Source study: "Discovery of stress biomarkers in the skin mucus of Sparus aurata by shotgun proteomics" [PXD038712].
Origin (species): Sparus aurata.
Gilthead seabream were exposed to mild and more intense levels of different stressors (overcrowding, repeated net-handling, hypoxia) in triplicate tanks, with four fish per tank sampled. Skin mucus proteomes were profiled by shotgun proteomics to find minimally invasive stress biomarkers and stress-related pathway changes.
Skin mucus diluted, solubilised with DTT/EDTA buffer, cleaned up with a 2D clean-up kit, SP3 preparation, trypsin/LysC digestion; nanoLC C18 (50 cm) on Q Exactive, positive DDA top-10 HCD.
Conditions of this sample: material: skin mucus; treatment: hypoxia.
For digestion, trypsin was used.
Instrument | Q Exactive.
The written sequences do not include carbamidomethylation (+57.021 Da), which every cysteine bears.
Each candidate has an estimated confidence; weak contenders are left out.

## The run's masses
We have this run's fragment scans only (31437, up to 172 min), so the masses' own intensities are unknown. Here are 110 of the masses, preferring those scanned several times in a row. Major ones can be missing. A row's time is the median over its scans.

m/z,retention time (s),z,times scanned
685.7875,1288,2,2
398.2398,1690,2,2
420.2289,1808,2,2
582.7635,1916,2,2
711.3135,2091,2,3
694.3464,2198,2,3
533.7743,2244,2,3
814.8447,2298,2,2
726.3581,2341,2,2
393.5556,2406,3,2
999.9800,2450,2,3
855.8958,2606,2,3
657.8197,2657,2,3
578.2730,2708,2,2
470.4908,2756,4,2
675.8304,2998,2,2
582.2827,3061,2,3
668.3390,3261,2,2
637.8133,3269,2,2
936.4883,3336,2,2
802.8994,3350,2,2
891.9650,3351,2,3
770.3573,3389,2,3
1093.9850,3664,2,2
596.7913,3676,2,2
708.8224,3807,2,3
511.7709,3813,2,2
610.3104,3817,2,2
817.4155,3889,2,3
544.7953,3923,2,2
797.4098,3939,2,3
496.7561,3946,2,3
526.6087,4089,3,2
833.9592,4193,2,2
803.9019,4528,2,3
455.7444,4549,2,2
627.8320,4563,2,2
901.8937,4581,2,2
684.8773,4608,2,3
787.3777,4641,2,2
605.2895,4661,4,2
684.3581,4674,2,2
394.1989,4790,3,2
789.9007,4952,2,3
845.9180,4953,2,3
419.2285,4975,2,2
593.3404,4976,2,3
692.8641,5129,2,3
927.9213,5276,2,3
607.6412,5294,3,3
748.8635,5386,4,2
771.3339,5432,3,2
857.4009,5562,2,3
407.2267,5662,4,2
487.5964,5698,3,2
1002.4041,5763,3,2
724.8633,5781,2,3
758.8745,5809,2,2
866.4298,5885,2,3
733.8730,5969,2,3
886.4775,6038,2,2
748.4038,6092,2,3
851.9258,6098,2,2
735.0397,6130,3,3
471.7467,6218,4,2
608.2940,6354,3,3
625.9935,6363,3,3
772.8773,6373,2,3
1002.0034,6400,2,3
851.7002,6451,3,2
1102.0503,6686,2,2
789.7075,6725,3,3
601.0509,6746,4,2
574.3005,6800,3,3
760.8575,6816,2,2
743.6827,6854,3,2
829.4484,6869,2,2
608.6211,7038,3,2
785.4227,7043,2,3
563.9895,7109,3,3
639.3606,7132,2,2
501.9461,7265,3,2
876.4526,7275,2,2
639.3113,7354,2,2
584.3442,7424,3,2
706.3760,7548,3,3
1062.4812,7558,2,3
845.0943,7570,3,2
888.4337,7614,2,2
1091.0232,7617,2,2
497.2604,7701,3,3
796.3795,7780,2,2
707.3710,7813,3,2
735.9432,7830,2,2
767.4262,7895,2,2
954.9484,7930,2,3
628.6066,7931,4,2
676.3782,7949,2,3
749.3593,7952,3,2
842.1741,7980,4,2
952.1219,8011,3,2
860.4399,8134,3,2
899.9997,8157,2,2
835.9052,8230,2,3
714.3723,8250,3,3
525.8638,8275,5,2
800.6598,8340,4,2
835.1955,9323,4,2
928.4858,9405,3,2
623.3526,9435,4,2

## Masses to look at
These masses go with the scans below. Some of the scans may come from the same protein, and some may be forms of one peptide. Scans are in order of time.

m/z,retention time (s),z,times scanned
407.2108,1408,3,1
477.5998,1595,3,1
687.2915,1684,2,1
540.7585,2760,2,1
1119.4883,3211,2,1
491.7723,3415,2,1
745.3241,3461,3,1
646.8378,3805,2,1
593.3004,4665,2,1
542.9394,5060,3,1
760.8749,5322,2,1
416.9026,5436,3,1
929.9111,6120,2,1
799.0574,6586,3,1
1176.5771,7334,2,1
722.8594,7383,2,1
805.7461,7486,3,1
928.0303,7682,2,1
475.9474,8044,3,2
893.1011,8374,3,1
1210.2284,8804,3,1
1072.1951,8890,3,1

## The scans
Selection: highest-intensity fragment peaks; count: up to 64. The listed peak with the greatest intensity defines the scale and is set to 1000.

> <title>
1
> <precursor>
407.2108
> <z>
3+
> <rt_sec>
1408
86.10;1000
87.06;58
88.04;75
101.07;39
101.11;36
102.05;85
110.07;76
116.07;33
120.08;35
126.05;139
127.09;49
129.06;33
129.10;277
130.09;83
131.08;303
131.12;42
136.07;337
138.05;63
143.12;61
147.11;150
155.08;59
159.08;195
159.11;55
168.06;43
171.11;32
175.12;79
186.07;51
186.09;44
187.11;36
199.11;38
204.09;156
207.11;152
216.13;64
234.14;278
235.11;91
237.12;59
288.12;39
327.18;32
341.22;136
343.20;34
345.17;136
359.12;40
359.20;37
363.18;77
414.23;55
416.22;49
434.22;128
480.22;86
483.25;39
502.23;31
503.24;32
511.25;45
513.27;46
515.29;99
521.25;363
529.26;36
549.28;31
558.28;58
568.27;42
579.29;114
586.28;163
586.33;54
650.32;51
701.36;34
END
Explained peaks:
imm L/I	86.10
imm D	88.04
a1	101.11
imm E	102.05
y1-H2O	129.10
y1-NH3	130.09
internal SA-CO	131.08
internal GL-CO	143.12
y1	147.11
internal SA	159.08
internal GL	171.11
b4-NH3^2+	199.11
y2-H2O	216.13
y2	234.14
internal SAE	288.12
b3	343.20
y3-H2O	345.17
internal DADG	359.12
y3	363.18
b4	414.23
y4	434.22
y5-H2O	503.24
b5-H2O	511.25
y5	521.25
b5	529.26
a6	558.28
b6-H2O	568.27
b6	586.28
Candidates, best first: {"KVDADGLSAESK": 0.99}

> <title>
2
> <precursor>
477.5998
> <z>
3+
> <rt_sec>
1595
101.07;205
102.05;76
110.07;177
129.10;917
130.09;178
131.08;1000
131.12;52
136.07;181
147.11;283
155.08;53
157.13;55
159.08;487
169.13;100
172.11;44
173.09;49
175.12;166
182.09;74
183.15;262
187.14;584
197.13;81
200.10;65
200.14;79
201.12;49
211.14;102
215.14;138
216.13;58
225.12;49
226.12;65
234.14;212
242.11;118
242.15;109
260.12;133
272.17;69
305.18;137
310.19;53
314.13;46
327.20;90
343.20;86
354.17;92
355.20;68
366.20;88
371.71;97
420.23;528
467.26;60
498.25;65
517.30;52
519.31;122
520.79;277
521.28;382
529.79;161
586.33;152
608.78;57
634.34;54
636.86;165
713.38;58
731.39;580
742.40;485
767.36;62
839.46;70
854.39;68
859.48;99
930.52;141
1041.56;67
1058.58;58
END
Explained peaks:
imm Q	101.07
y1-H2O	129.10
y1-NH3	130.09
a2	131.08
y1	147.11
internal AT-H2O	155.08
b2	159.08
internal QA-CO	172.11
internal AT	173.09
internal TI-CO	187.14
internal TI-H2O	197.13
internal QA	200.10
internal AK	200.14
y4-NH3^2+	201.12
internal TI	215.14
y2-H2O	216.13
y2	234.14
b3-H2O	242.11
internal IQ	242.15
b3	260.12
y3	305.18
internal PDT	314.13
internal TIQ	343.20
b4-H2O	355.20
y7^2+	366.20
b10-H2O^2+	498.25
y5	519.31
y10-H2O^2+	520.79
y10-NH3^2+	521.28
y10^2+	529.79
y11^2+	586.33
y6	634.34
y12^2+	636.86
y7-H2O	713.38
y7	731.39
y8	859.48
y9	930.52
y10-NH3	1041.56
y10	1058.58
Candidates, best first: {"SATIQAKPDTLASK": 0.99}

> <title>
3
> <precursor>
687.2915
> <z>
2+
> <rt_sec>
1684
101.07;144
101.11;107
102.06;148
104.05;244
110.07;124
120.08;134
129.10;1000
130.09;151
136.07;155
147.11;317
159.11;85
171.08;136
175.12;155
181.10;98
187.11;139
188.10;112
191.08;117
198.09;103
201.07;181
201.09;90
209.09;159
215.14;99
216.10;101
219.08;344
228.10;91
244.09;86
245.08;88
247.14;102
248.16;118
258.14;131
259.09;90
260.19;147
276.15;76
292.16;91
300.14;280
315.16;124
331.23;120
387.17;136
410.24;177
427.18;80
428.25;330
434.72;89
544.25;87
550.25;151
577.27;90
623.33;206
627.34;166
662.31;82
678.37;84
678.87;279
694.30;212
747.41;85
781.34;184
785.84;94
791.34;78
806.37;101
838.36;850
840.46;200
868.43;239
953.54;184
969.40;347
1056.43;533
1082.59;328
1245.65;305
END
Explained peaks:
imm M	104.05
y1	175.12
a2	191.08
b2-H2O	201.07
b2	219.08
b3-H2O	300.14
b4-H2O	387.17
y6	550.25
y8	694.30
y9	781.34
y10	838.36
y11	969.40
y12	1056.43
Candidates, best first: {"MSVSMGSGSSSGSGR": 0.99}
Likely co-fragmented peptide: KYELGRPPANTK/2 at m/z 687.38, with y1 147.11, y2 248.16, b2 292.16, y6 627.34, b6 747.41, y8 840.46, y9 953.54, y10 1082.59, y11 1245.65

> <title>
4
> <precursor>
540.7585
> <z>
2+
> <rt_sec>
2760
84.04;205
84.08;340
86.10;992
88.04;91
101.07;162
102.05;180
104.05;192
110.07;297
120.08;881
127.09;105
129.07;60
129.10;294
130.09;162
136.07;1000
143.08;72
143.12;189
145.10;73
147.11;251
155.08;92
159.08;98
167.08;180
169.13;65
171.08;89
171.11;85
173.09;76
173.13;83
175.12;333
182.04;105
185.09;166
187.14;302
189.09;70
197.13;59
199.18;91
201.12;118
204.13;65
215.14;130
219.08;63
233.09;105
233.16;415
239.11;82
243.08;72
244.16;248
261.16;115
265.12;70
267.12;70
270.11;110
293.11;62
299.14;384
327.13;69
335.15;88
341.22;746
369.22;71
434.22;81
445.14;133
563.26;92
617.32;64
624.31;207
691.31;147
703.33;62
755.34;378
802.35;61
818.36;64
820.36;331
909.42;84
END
Explained peaks:
imm E-H2O	84.04
imm L/I	86.10
imm Q	101.07
imm E	102.05
imm F	120.08
y1	175.12
a2	233.16
b2	261.16
y2	335.15
y3	434.22
y4	563.26
y5	691.31
y6-H2O	802.35
y6	820.36
Candidates, best first: {"FLEQEVCR": 0.99}

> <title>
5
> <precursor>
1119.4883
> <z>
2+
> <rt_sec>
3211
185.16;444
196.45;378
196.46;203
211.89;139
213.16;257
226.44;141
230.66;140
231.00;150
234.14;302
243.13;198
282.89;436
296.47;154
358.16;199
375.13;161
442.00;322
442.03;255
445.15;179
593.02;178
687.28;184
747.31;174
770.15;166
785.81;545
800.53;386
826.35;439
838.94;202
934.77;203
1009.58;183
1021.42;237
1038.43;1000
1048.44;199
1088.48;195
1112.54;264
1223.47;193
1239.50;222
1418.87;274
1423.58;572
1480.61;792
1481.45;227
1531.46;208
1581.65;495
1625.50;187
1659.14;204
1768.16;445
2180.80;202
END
Explained peaks:
a2	185.16
b2	213.16
y2	234.14
internal IED	358.16
internal EDAE	445.15
y7	826.35
y9	1038.43
y11	1239.50
y13	1423.58
y14	1480.61
y15	1581.65
Candidates, best first: {"VIEDAETGPSSNPDSNDFESK": 0.90}

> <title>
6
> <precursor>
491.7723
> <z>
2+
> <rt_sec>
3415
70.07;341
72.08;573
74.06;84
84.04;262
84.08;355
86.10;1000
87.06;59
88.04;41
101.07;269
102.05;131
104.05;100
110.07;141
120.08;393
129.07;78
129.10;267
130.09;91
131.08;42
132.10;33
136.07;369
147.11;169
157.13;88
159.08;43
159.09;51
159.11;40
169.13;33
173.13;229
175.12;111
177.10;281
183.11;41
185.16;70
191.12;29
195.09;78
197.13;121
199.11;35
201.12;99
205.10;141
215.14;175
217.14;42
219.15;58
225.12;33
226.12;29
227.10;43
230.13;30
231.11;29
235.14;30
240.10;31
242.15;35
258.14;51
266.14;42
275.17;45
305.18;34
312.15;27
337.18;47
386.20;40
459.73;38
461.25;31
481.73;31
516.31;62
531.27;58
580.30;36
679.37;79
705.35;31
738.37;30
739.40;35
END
Explained peaks:
imm V	72.08
imm Q-NH3	84.04
imm K-NH3	84.08
imm L/I	86.10
imm Q	101.07
imm F	120.08
y1-H2O	129.10
y1-NH3	130.09
imm Y	136.07
y1	147.11
a2	177.10
b2	205.10
internal LQ	242.15
y2-NH3	258.14
y2	275.17
y3-NH3	386.20
y4	516.31
b5	580.30
y5	679.37
Candidates, best first: {"GFVYLQQK": 0.99}

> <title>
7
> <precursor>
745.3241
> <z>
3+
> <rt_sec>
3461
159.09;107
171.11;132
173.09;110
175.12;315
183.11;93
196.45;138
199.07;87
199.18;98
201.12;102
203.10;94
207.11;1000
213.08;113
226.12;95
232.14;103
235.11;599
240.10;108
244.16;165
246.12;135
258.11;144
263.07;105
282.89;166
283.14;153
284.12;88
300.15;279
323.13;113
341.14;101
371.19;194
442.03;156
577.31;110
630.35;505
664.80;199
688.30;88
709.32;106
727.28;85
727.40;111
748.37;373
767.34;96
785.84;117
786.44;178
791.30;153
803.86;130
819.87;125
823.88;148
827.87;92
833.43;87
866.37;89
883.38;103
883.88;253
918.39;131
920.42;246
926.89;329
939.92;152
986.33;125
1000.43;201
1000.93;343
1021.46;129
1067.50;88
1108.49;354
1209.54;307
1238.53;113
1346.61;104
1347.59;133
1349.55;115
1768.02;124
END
Explained peaks:
y1	175.12
internal VT-H2O	183.11
internal VT	201.12
a2	207.11
b2	235.11
y5	577.31
y13-H2O^2+	664.80
y14^2+	709.32
y7	748.37
y17^2+	883.38
y18-NH3^2+	918.39
y9	920.42
y18^2+	926.89
y19^2+	1000.43
y19^2+ isotope	1000.93
y10	1021.46
y11	1108.49
y12	1209.54
y13	1346.61
Candidates, best first: {"AYFSCTSAHTSTGDGNAMVTR": 0.99}

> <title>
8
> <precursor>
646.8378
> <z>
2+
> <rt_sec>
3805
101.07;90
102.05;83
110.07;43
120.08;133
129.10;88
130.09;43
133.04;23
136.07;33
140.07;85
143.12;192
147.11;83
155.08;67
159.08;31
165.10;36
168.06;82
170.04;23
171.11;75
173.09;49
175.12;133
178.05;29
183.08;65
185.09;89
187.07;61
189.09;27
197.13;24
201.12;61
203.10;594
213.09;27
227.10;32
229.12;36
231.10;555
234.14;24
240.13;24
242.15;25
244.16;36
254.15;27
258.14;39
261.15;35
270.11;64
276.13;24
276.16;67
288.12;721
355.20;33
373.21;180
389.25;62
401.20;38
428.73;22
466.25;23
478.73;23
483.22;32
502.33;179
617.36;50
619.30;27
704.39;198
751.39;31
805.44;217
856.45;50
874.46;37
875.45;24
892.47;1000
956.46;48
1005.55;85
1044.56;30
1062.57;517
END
Explained peaks:
imm E	102.05
internal GI-CO	143.12
internal EG-CO	159.08
internal GI	171.11
y1	175.12
internal EG	187.07
internal ST	189.09
internal IS	201.12
a2	203.10
b2-H2O	213.09
internal DI	229.12
b2	231.10
internal GIS-H2O	240.13
internal GIS	258.14
b3-H2O	270.11
y2	276.16
b3	288.12
a4	373.21
y3	389.25
b4	401.20
y4	502.33
y5	617.36
y6	704.39
y7	805.44
y8-H2O	874.46
y8-NH3	875.45
y8	892.47
y9	1005.55
y10-H2O	1044.56
y10	1062.57
Candidates, best first: {"TEGISTSDIITR": 0.95}

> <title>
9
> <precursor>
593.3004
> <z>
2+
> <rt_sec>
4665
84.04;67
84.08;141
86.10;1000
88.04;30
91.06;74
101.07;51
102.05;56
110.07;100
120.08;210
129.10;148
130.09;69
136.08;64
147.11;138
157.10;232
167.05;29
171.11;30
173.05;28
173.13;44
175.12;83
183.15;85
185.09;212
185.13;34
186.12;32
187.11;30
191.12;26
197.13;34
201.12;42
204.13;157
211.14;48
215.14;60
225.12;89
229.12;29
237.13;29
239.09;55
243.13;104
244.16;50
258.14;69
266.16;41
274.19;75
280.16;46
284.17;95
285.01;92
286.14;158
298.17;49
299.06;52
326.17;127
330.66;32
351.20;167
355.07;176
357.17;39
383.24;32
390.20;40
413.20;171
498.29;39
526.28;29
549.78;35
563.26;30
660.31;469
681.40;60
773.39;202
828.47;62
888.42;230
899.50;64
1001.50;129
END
Explained peaks:
imm E-H2O	84.04
imm L/I	86.10
imm D	88.04
imm E	102.05
a2	157.10
y1	175.12
internal PL-CO	183.15
b2	185.09
internal LD-CO	201.12
internal PL	211.14
internal LD	229.12
y2	274.19
b3-H2O	280.16
b3	298.17
internal PLD	326.17
y5^2+	330.66
b4	413.20
a5	498.29
b5	526.28
y9^2+	549.78
y4	563.26
y5	660.31
y6	773.39
y7	888.42
y8	1001.50
Candidates, best first: {"SPLDLPCEVR": 0.99}

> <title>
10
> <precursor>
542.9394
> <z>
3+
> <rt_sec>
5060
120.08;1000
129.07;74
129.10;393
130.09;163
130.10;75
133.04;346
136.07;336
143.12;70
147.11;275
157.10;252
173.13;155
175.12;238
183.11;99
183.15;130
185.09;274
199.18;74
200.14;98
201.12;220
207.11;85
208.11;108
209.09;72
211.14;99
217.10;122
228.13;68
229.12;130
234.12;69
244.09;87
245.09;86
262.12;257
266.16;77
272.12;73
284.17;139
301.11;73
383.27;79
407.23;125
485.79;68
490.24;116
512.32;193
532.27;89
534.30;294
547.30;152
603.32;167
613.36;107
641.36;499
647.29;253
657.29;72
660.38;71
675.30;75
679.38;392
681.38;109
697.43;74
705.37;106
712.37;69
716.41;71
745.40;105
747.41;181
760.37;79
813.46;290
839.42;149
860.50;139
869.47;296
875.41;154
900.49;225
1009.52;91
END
Explained peaks:
imm F	120.08
y1-H2O	129.10
y1-NH3	130.09
imm C(cam)	133.04
y1	147.11
a2	234.12
b2-NH3	245.09
b2	262.12
y2-H2O	266.16
y2	284.17
internal DQG	301.11
b6	675.30
y6	679.38
y7	839.42
y9	1009.52
Candidates, best first: {"FNIDQGLCPNALHK": 0.99}
Likely co-fragmented peptide: SPSPLIWER/2 at m/z 542.79, with y1 175.12, b2 185.09, b3 272.12, y3 490.24, y4 603.32, y5 716.41, y6 813.46, y7 900.49

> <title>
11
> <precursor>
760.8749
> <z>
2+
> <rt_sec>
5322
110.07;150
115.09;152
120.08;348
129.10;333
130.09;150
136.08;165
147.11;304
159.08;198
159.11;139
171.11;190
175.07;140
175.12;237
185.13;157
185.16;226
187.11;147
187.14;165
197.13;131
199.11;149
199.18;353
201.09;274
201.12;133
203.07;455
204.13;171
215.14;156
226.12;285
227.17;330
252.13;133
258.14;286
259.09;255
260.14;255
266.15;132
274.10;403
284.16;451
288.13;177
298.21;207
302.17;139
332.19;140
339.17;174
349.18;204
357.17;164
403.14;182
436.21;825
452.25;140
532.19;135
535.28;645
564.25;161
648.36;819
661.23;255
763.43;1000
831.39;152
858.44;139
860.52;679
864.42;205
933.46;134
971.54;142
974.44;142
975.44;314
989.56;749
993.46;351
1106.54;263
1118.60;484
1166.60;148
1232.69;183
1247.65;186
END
Explained peaks:
a2	175.07
y1	175.12
b2	203.07
b3	274.10
y3	349.18
b4	403.14
y4	436.21
b5	532.19
y5	535.28
y6	648.36
b6	661.23
y8	860.52
y9-H2O	971.54
y9	989.56
y10	1118.60
y11	1247.65
Candidates, best first: {"SDAEEEVLLVSSSR": 0.99}

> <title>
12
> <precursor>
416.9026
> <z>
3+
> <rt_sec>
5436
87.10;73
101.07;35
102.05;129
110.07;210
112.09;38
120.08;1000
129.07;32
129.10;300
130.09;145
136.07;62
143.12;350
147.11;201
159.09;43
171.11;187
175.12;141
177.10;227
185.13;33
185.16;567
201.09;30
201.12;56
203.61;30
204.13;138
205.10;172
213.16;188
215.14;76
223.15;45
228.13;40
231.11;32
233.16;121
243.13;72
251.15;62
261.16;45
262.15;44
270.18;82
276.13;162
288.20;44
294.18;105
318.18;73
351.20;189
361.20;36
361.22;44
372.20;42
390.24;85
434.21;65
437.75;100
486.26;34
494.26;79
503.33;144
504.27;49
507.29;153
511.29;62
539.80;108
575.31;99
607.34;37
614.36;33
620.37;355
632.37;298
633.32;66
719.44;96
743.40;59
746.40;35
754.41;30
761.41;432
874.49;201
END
Explained peaks:
internal AG-CO	101.07
imm E	102.05
imm R-NH3	112.09
imm F	120.08
internal AG	129.07
y1-H2O	129.10
y1-NH3	130.09
a2	143.12
y1	147.11
b2	171.11
internal GF-CO	177.10
internal LS	201.12
internal GF	205.10
internal LE-CO	215.14
b3	228.13
internal FL-CO	233.16
internal LE	243.13
internal FL	261.16
internal AGF	276.13
internal GFL	318.18
y6-H2O^2+	372.20
y3	390.24
y7^2+	437.75
internal ELSR	486.26
y4	503.33
y8^2+	511.29
y9^2+	539.80
y10^2+	575.31
y5-H2O	614.36
y5	632.37
y6-H2O	743.40
y6	761.41
y7	874.49
Candidates, best first: {"VAGFLEELSRK": 0.99}
Likely co-fragmented peptide: IVIGVFGK/2 at m/z 416.77, with y2 204.13, b2 213.16, y3 351.20, y5 507.29, y6 620.37, y7 719.44

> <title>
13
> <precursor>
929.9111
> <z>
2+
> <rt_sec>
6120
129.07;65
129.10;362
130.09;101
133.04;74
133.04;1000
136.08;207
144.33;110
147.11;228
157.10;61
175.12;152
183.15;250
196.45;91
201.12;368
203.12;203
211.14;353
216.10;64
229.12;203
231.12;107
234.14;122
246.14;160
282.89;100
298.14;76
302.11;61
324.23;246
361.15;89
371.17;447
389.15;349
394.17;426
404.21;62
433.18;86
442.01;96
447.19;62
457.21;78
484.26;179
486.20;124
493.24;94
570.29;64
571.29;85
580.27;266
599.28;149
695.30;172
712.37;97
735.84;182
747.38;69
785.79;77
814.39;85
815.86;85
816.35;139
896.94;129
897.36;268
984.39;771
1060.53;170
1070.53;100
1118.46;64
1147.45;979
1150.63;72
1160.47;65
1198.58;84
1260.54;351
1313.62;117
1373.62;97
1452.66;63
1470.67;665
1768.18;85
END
Explained peaks:
y1-H2O	129.10
y1-NH3	130.09
imm C(cam)	133.04
imm Y	136.08
y1	147.11
internal PL-CO	183.15
a2	201.12
internal PL	211.14
b2	229.12
y2	234.14
internal PLL	324.23
a3	361.15
internal ICP	371.17
b3	389.15
y3	394.17
internal ICPL	484.26
b4	486.20
y4	493.24
a5	571.29
y5	580.27
b5	599.28
y6	695.30
b6	712.37
y13^2+	735.84
y14^2+	815.86
y14^2+ isotope	816.35
y8	897.36
y9	984.39
y10	1147.45
y11	1260.54
y12	1373.62
y13-H2O	1452.66
y13	1470.67
Candidates, best first: {"DICPLLYSSDDSVCSK": 0.99}
Likely co-fragmented peptide: MVSDINGAWHTLEGAEK/2 at m/z 929.44, with b2 231.12, y4 404.21, b4 433.18, y7 747.38, y9 1070.53, y11 1198.58

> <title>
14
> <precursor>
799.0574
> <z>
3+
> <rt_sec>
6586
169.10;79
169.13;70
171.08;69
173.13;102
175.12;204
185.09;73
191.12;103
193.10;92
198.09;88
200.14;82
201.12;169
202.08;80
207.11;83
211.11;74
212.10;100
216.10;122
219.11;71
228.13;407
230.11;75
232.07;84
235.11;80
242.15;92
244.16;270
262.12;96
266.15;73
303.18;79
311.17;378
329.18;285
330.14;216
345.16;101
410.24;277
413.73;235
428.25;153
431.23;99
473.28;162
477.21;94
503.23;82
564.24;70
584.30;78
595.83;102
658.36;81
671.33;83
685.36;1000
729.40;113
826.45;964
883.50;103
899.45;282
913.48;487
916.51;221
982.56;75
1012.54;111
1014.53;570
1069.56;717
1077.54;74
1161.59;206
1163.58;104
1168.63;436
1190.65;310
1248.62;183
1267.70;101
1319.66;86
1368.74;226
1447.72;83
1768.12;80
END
Explained peaks:
y1	175.12
b2	202.08
internal AAS-H2O	212.10
internal AAS	230.11
internal LGA	242.15
y2	303.18
b3	330.14
y7^2+	413.73
y3	431.23
b4	477.21
b5	564.24
y5	658.36
y6	729.40
y7	826.45
y8	913.48
y9	1014.53
y10	1161.59
y11	1248.62
y12	1319.66
y14	1447.72
Candidates, best first: {"NSQFSPSSLGAASFTSPANLQQR": 0.99}
Likely co-fragmented peptide: VQTVVGLVDPDQLGR/2 at m/z 798.44, with b2 228.13, b3 329.18, b4 428.25, y4 473.28, y6 685.36, y8 899.45, y9 1012.54, y10 1069.56, y11 1168.63, y12 1267.70, y13 1368.74

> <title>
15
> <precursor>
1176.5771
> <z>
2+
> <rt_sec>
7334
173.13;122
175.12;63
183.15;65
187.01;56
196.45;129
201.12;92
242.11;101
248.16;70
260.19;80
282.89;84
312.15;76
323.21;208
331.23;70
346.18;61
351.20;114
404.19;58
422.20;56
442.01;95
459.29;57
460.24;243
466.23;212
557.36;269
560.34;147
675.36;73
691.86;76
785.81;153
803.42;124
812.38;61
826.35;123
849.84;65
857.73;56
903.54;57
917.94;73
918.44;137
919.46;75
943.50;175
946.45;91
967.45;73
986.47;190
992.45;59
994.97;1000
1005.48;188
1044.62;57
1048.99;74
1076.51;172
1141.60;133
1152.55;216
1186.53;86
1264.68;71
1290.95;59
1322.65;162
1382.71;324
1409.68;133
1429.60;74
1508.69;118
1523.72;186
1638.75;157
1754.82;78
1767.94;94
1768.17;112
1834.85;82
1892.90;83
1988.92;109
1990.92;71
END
Explained peaks:
a2	173.13
b2	201.12
y2	260.19
internal PVD	312.15
y3	331.23
b3-H2O	346.18
internal PGPV	351.20
y4	459.29
internal PGPVD	466.23
y5	560.34
y6	675.36
y7	803.42
y17^2+	917.94
y8	918.44
y18^2+	946.45
y19-NH3^2+	986.47
y19^2+	994.97
y9	1005.48
y20^2+	1076.51
y10	1152.55
y12	1322.65
y13	1409.68
y14	1523.72
y15	1638.75
y17	1834.85
y19	1988.92
Candidates, best first: {"SLYPGPVDNSGLFSDQDTQALK": 0.99}

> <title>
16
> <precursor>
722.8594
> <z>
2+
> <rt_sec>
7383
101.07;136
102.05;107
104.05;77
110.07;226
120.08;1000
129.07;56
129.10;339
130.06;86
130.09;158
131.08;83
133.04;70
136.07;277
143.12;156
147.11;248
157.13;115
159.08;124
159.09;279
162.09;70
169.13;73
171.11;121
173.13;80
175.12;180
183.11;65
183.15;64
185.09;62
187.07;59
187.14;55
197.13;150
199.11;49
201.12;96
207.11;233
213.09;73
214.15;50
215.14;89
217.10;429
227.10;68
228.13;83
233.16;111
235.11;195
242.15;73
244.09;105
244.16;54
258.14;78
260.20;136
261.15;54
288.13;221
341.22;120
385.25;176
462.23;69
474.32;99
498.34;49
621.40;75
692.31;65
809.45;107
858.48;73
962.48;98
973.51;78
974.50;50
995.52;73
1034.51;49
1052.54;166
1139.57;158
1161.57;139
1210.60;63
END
Explained peaks:
imm E	102.05
imm M	104.05
imm F	120.08
y1-H2O	129.10
y1-NH3	130.09
internal SA-CO	131.08
y1	147.11
internal SA	159.08
internal GE	187.07
internal TI-CO	187.14
internal TI-H2O	197.13
a2	207.11
internal TI	215.14
b2-H2O	217.10
b2	235.11
internal GGE	244.09
y2	260.20
b3-H2O	288.13
y4	474.32
y5	621.40
y7	809.45
y9	995.52
y10	1052.54
y11	1139.57
y12	1210.60
Candidates, best first: {"FSASGGEGMFTILK": 0.99}

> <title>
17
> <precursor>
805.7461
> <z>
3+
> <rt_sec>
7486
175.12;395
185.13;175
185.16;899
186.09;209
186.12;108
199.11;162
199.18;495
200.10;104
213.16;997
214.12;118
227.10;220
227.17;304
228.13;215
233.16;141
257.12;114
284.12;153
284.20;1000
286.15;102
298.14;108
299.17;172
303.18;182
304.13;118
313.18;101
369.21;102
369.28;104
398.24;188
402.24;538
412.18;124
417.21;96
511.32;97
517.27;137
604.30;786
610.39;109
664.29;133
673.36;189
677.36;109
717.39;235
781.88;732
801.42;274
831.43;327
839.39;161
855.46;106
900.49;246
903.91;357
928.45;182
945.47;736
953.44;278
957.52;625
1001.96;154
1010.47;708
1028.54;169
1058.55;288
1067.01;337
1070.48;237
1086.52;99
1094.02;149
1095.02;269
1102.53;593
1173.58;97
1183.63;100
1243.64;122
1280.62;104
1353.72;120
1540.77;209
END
Explained peaks:
y1	175.12
a2	199.18
b2	227.17
b3	284.20
y2-NH3	286.15
y2	303.18
y5	673.36
y6	801.42
y7	900.49
y8	1028.54
y19-NH3^2+	1086.52
y19^2+	1095.02
y10	1243.64
Candidates, best first: {"LLGFMRPDGANSQQVQQELQR": 0.99}

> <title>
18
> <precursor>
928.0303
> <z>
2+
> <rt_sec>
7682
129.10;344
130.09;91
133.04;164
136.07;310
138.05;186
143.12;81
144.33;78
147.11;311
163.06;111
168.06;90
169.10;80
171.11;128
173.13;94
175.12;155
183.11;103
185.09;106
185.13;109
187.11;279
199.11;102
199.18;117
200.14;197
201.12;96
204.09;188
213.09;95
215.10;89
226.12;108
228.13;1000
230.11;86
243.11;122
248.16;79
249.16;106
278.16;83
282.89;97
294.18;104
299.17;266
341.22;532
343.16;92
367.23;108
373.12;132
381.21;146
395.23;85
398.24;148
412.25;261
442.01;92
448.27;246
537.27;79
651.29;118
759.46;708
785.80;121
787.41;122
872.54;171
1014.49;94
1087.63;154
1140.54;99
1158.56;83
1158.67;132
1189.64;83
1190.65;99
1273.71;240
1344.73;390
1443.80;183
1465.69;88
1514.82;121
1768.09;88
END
Explained peaks:
y1-H2O	129.10
y1-NH3	130.09
internal AV-CO	143.12
y1	147.11
internal AV	171.11
internal IS-CO	173.13
internal IS-H2O	183.11
internal LA	185.13
internal PT	199.11
a2	200.14
internal IS	201.12
b2	228.13
y2	248.16
internal NLA	299.17
b3	341.22
b4-NH3	395.23
internal NLAV	398.24
b4	412.25
y4	448.27
y7	759.46
y8	872.54
y10	1087.63
y11	1158.67
y13	1344.73
y14	1443.80
y15	1514.82
Candidates, best first: {"LNLAVADANTLPTISITK": 0.99}

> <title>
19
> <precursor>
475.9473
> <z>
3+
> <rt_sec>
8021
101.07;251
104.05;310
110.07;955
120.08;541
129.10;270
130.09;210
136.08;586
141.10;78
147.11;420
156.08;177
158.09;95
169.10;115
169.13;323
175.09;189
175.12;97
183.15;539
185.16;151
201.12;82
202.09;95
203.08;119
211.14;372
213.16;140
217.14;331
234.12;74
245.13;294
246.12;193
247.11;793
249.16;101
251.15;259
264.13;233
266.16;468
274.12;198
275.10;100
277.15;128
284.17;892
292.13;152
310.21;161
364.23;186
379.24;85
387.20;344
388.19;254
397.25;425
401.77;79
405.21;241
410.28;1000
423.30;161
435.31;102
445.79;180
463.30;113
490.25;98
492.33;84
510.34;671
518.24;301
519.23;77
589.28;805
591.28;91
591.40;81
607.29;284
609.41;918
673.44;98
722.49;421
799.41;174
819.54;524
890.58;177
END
Explained peaks:
a1	101.07
imm M	104.05
imm H	110.07
y1-H2O	129.10
y1-NH3	130.09
imm Y	136.08
internal AP-CO	141.10
y1	147.11
internal AP	169.10
internal MA-CO	175.09
internal PL-CO	183.15
internal LV-CO	185.16
internal MA	203.08
internal PL	211.14
internal LV	213.16
internal LM-CO	217.14
internal LM	245.13
internal YL-CO	249.16
internal LH	251.15
a2	264.13
y2-H2O	266.16
b2-H2O	274.12
b2-NH3	275.10
internal YL	277.15
y2	284.17
b2	292.13
internal PLV	310.21
internal LLH	364.23
y3-H2O	379.24
b3-H2O	387.20
b3-NH3	388.19
y3	397.25
b3	405.21
y7^2+	410.28
internal PLVL	423.30
y8^2+	445.79
internal VLLH	463.30
y4-H2O	492.33
y4	510.34
b4-H2O	518.24
b4-NH3	519.23
b5-H2O	589.28
b5	607.29
y5	609.41
internal PLVLLH	673.44
y6	722.49
b7-H2O	799.41
y7	819.54
y8	890.58
Candidates, best first: {"QYLMAPLVLLHK": 0.99}

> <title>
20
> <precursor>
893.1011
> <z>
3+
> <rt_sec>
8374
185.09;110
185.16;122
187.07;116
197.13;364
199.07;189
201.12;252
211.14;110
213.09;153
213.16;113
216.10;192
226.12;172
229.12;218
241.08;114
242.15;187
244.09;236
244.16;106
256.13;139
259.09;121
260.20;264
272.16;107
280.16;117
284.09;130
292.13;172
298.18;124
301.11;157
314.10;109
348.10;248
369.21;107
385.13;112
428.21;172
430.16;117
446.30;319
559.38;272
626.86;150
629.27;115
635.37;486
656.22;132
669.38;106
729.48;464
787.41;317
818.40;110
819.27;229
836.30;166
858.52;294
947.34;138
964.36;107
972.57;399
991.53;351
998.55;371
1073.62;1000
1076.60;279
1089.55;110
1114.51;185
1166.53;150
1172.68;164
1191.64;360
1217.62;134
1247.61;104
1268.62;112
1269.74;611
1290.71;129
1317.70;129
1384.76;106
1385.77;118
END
Explained peaks:
internal DP-CO	185.09
internal VI-CO	185.16
internal EG	187.07
internal PV	197.13
internal VT	201.12
internal DP	213.09
internal VI	213.16
internal TN	216.10
internal ID	229.12
internal EE-H2O	241.08
internal QI	242.15
internal NE	244.09
internal EE	259.09
y2	260.20
internal PVT-H2O	280.16
b3-NH3	284.09
internal YQ	292.13
internal PVT	298.18
b3	301.11
b4	430.16
y4	446.30
y5	559.38
y12-NH3^2+	626.86
y12^2+	635.37
b6-NH3	656.22
y7	729.48
b7-NH3	819.27
b7	836.30
y8	858.52
b8-NH3	947.34
b8	964.36
y9	972.57
y10	1073.62
y11	1172.68
y12	1269.74
y13	1384.76
y13 isotope	1385.77
Candidates, best first: {"GNEEENYQIDTDPVTNEGILSVIK": 0.99}

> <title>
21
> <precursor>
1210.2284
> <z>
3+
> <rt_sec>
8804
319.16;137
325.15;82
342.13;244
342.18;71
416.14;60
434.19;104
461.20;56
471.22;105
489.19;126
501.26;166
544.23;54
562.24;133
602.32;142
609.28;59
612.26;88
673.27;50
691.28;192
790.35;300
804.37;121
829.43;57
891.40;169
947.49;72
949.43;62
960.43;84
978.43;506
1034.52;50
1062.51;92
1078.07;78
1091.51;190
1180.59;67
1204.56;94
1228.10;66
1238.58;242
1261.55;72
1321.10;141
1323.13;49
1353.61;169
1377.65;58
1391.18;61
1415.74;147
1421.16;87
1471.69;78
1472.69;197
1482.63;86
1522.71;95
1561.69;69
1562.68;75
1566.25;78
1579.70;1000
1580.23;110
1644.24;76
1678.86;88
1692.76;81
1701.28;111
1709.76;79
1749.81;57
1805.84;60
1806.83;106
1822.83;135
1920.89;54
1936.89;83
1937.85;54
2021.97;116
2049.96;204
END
Explained peaks:
y3	319.16
b3-NH3	325.15
internal PED	342.13
b3	342.18
internal QDGD	416.14
y4	434.19
b4	471.22
internal PEDF	489.19
y5-H2O	544.23
y5	562.24
y6-H2O	673.27
y6	691.28
y14^2+	790.35
y7	804.37
y8	891.40
y9-H2O	960.43
y9	978.43
y10	1091.51
y11	1238.58
y24^2+	1321.10
y12	1353.61
y25^2+	1377.65
y26^2+	1421.16
y27^2+	1471.69
y14-H2O	1561.69
b14-H2O	1562.68
y14	1579.70
y30^2+	1644.24
y31^2+	1701.28
b15	1709.76
y16	1749.81
y17	1806.83
b16	1822.83
b18	1936.89
a19	2021.97
b19	2049.96
Candidates, best first: {"NLNEDTTSLSFSRDELGGLPEDFLSSLEQDGDK": 0.99}

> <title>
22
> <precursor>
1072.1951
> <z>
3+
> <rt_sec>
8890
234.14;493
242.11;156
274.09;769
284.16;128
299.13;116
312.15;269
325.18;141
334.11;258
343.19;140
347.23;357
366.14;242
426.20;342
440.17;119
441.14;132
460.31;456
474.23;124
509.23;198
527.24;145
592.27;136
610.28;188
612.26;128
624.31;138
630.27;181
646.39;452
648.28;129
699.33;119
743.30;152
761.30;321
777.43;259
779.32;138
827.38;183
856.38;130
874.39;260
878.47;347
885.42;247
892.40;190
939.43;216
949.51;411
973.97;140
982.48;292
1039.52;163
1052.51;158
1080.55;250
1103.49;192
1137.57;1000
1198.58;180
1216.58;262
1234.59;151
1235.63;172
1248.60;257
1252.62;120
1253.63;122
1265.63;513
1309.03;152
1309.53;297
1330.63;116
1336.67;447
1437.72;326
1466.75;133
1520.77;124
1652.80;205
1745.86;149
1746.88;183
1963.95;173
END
Explained peaks:
y2	234.14
b3-H2O	242.11
internal LQT-H2O	325.18
internal LQT	343.19
y3	347.23
y4	460.31
internal TMLQ	474.23
y11-H2O^2+	624.31
b7-H2O	630.27
y5	646.39
b7	648.28
b8-H2O	761.30
y6	777.43
b8	779.32
b9-H2O	874.39
y7	878.47
b9	892.40
y8	949.51
y9	1080.55
b11-H2O	1103.49
y10	1137.57
b12-H2O	1216.58
b12	1234.59
y11-NH3	1248.60
y11	1265.63
y12	1336.67
y13	1437.72
y15	1652.80
Candidates, best first: {"GTTSEATMLQTLP(ox)DVNTTAQGMATMWLLSK at M+1": 0.98}

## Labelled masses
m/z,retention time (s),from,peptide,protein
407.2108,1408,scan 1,KVDADGLSAESK,THOP1
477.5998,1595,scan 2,SATIQAKPDTLASK,Uncharacterized LOC115576412 (A0A671WK44)
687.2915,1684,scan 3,MSVSMGSGSSSGSGR,Uncharacterized LOC115576412 (A0A671WK44)
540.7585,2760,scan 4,FLEQEVCR,NUP155
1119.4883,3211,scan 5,VIEDAETGPSSNPDSNDFESK,Uncharacterized LOC115576412 (A0A671WK44)
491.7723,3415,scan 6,GFVYLQQK,"Cadherin 26, tandem duplicate 1 (A0A671W4A9)"
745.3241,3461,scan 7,AYFSCTSAHTSTGDGNAMVTR,SDHA
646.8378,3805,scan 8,TEGISTSDIITR,PCYT1A
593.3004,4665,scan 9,SPLDLPCEVR,"Arachidonate 12-lipoxygenase, 12R-type-like (A0A671WZH0)"
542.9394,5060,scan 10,FNIDQGLCPNALHK,exd3
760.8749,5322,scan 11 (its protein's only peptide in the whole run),SDAEEEVLLVSSSR,NUDT3 (rests on one peptide)
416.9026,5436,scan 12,VAGFLEELSRK,THOP1
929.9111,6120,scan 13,DICPLLYSSDDSVCSK,NUP155
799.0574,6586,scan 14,NSQFSPSSLGAASFTSPANLQQR,NUP155
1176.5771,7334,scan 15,SLYPGPVDNSGLFSDQDTQALK,usp4
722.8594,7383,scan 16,FSASGGEGMFTILK,"Arachidonate 12-lipoxygenase, 12R-type-like (A0A671WZH0)"
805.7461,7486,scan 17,LLGFMRPDGANSQQVQQELQR,NUP155
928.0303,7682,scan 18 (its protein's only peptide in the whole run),LNLAVADANTLPTISITK,PAPSS2 (rests on one peptide)
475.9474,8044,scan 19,QYLMAPLVLLHK,"Arachidonate 12-lipoxygenase, 12R-type-like (A0A671WZH0)"
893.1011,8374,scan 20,GNEEENYQIDTDPVTNEGILSVIK,"Cadherin 26, tandem duplicate 1 (A0A671W4A9)"
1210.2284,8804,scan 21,NLNEDTTSLSFSRDELGGLPEDFLSSLEQDGDK,THOP1
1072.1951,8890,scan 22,GTTSEATMLQTLP(ox)DVNTTAQGMATMWLLSK at M+1,"Arachidonate 12-lipoxygenase, 12R-type-like (A0A671WZH0)"

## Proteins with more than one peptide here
- Scans 1, 12 and 21: 3 peptides of Thimet oligopeptidase (THOP1, A0A671VJU2). These scans cover residues 159-170, 212-244 and 321-331 of its 719 residues.
- Scans 2, 3 and 5: 3 peptides of Uncharacterized LOC115576412 (LOC115576412, A0A671WK44). These scans cover residues 748-761, 1270-1290 and 2024-2038 of its 2113 residues.
- Scans 4, 13, 14 and 17: 4 peptides of Nuclear pore complex protein Nup155 (NUP155, A0A671YH61). These scans cover residues 697-740, 837-852 and 1246-1253 of its 1367 residues.
- Scans 6 and 20: 2 peptides of Cadherin 26, tandem duplicate 1 (A0A671W4A9). These scans cover residues 108-115 and 307-330 of its 641 residues.
- Scans 9, 16, 19 and 22: 4 peptides of Arachidonate 12-lipoxygenase, 12R-type-like (LOC115592157, A0A671WZH0). These scans cover residues 163-172, 303-314, 424-437 and 577-606 of its 670 residues.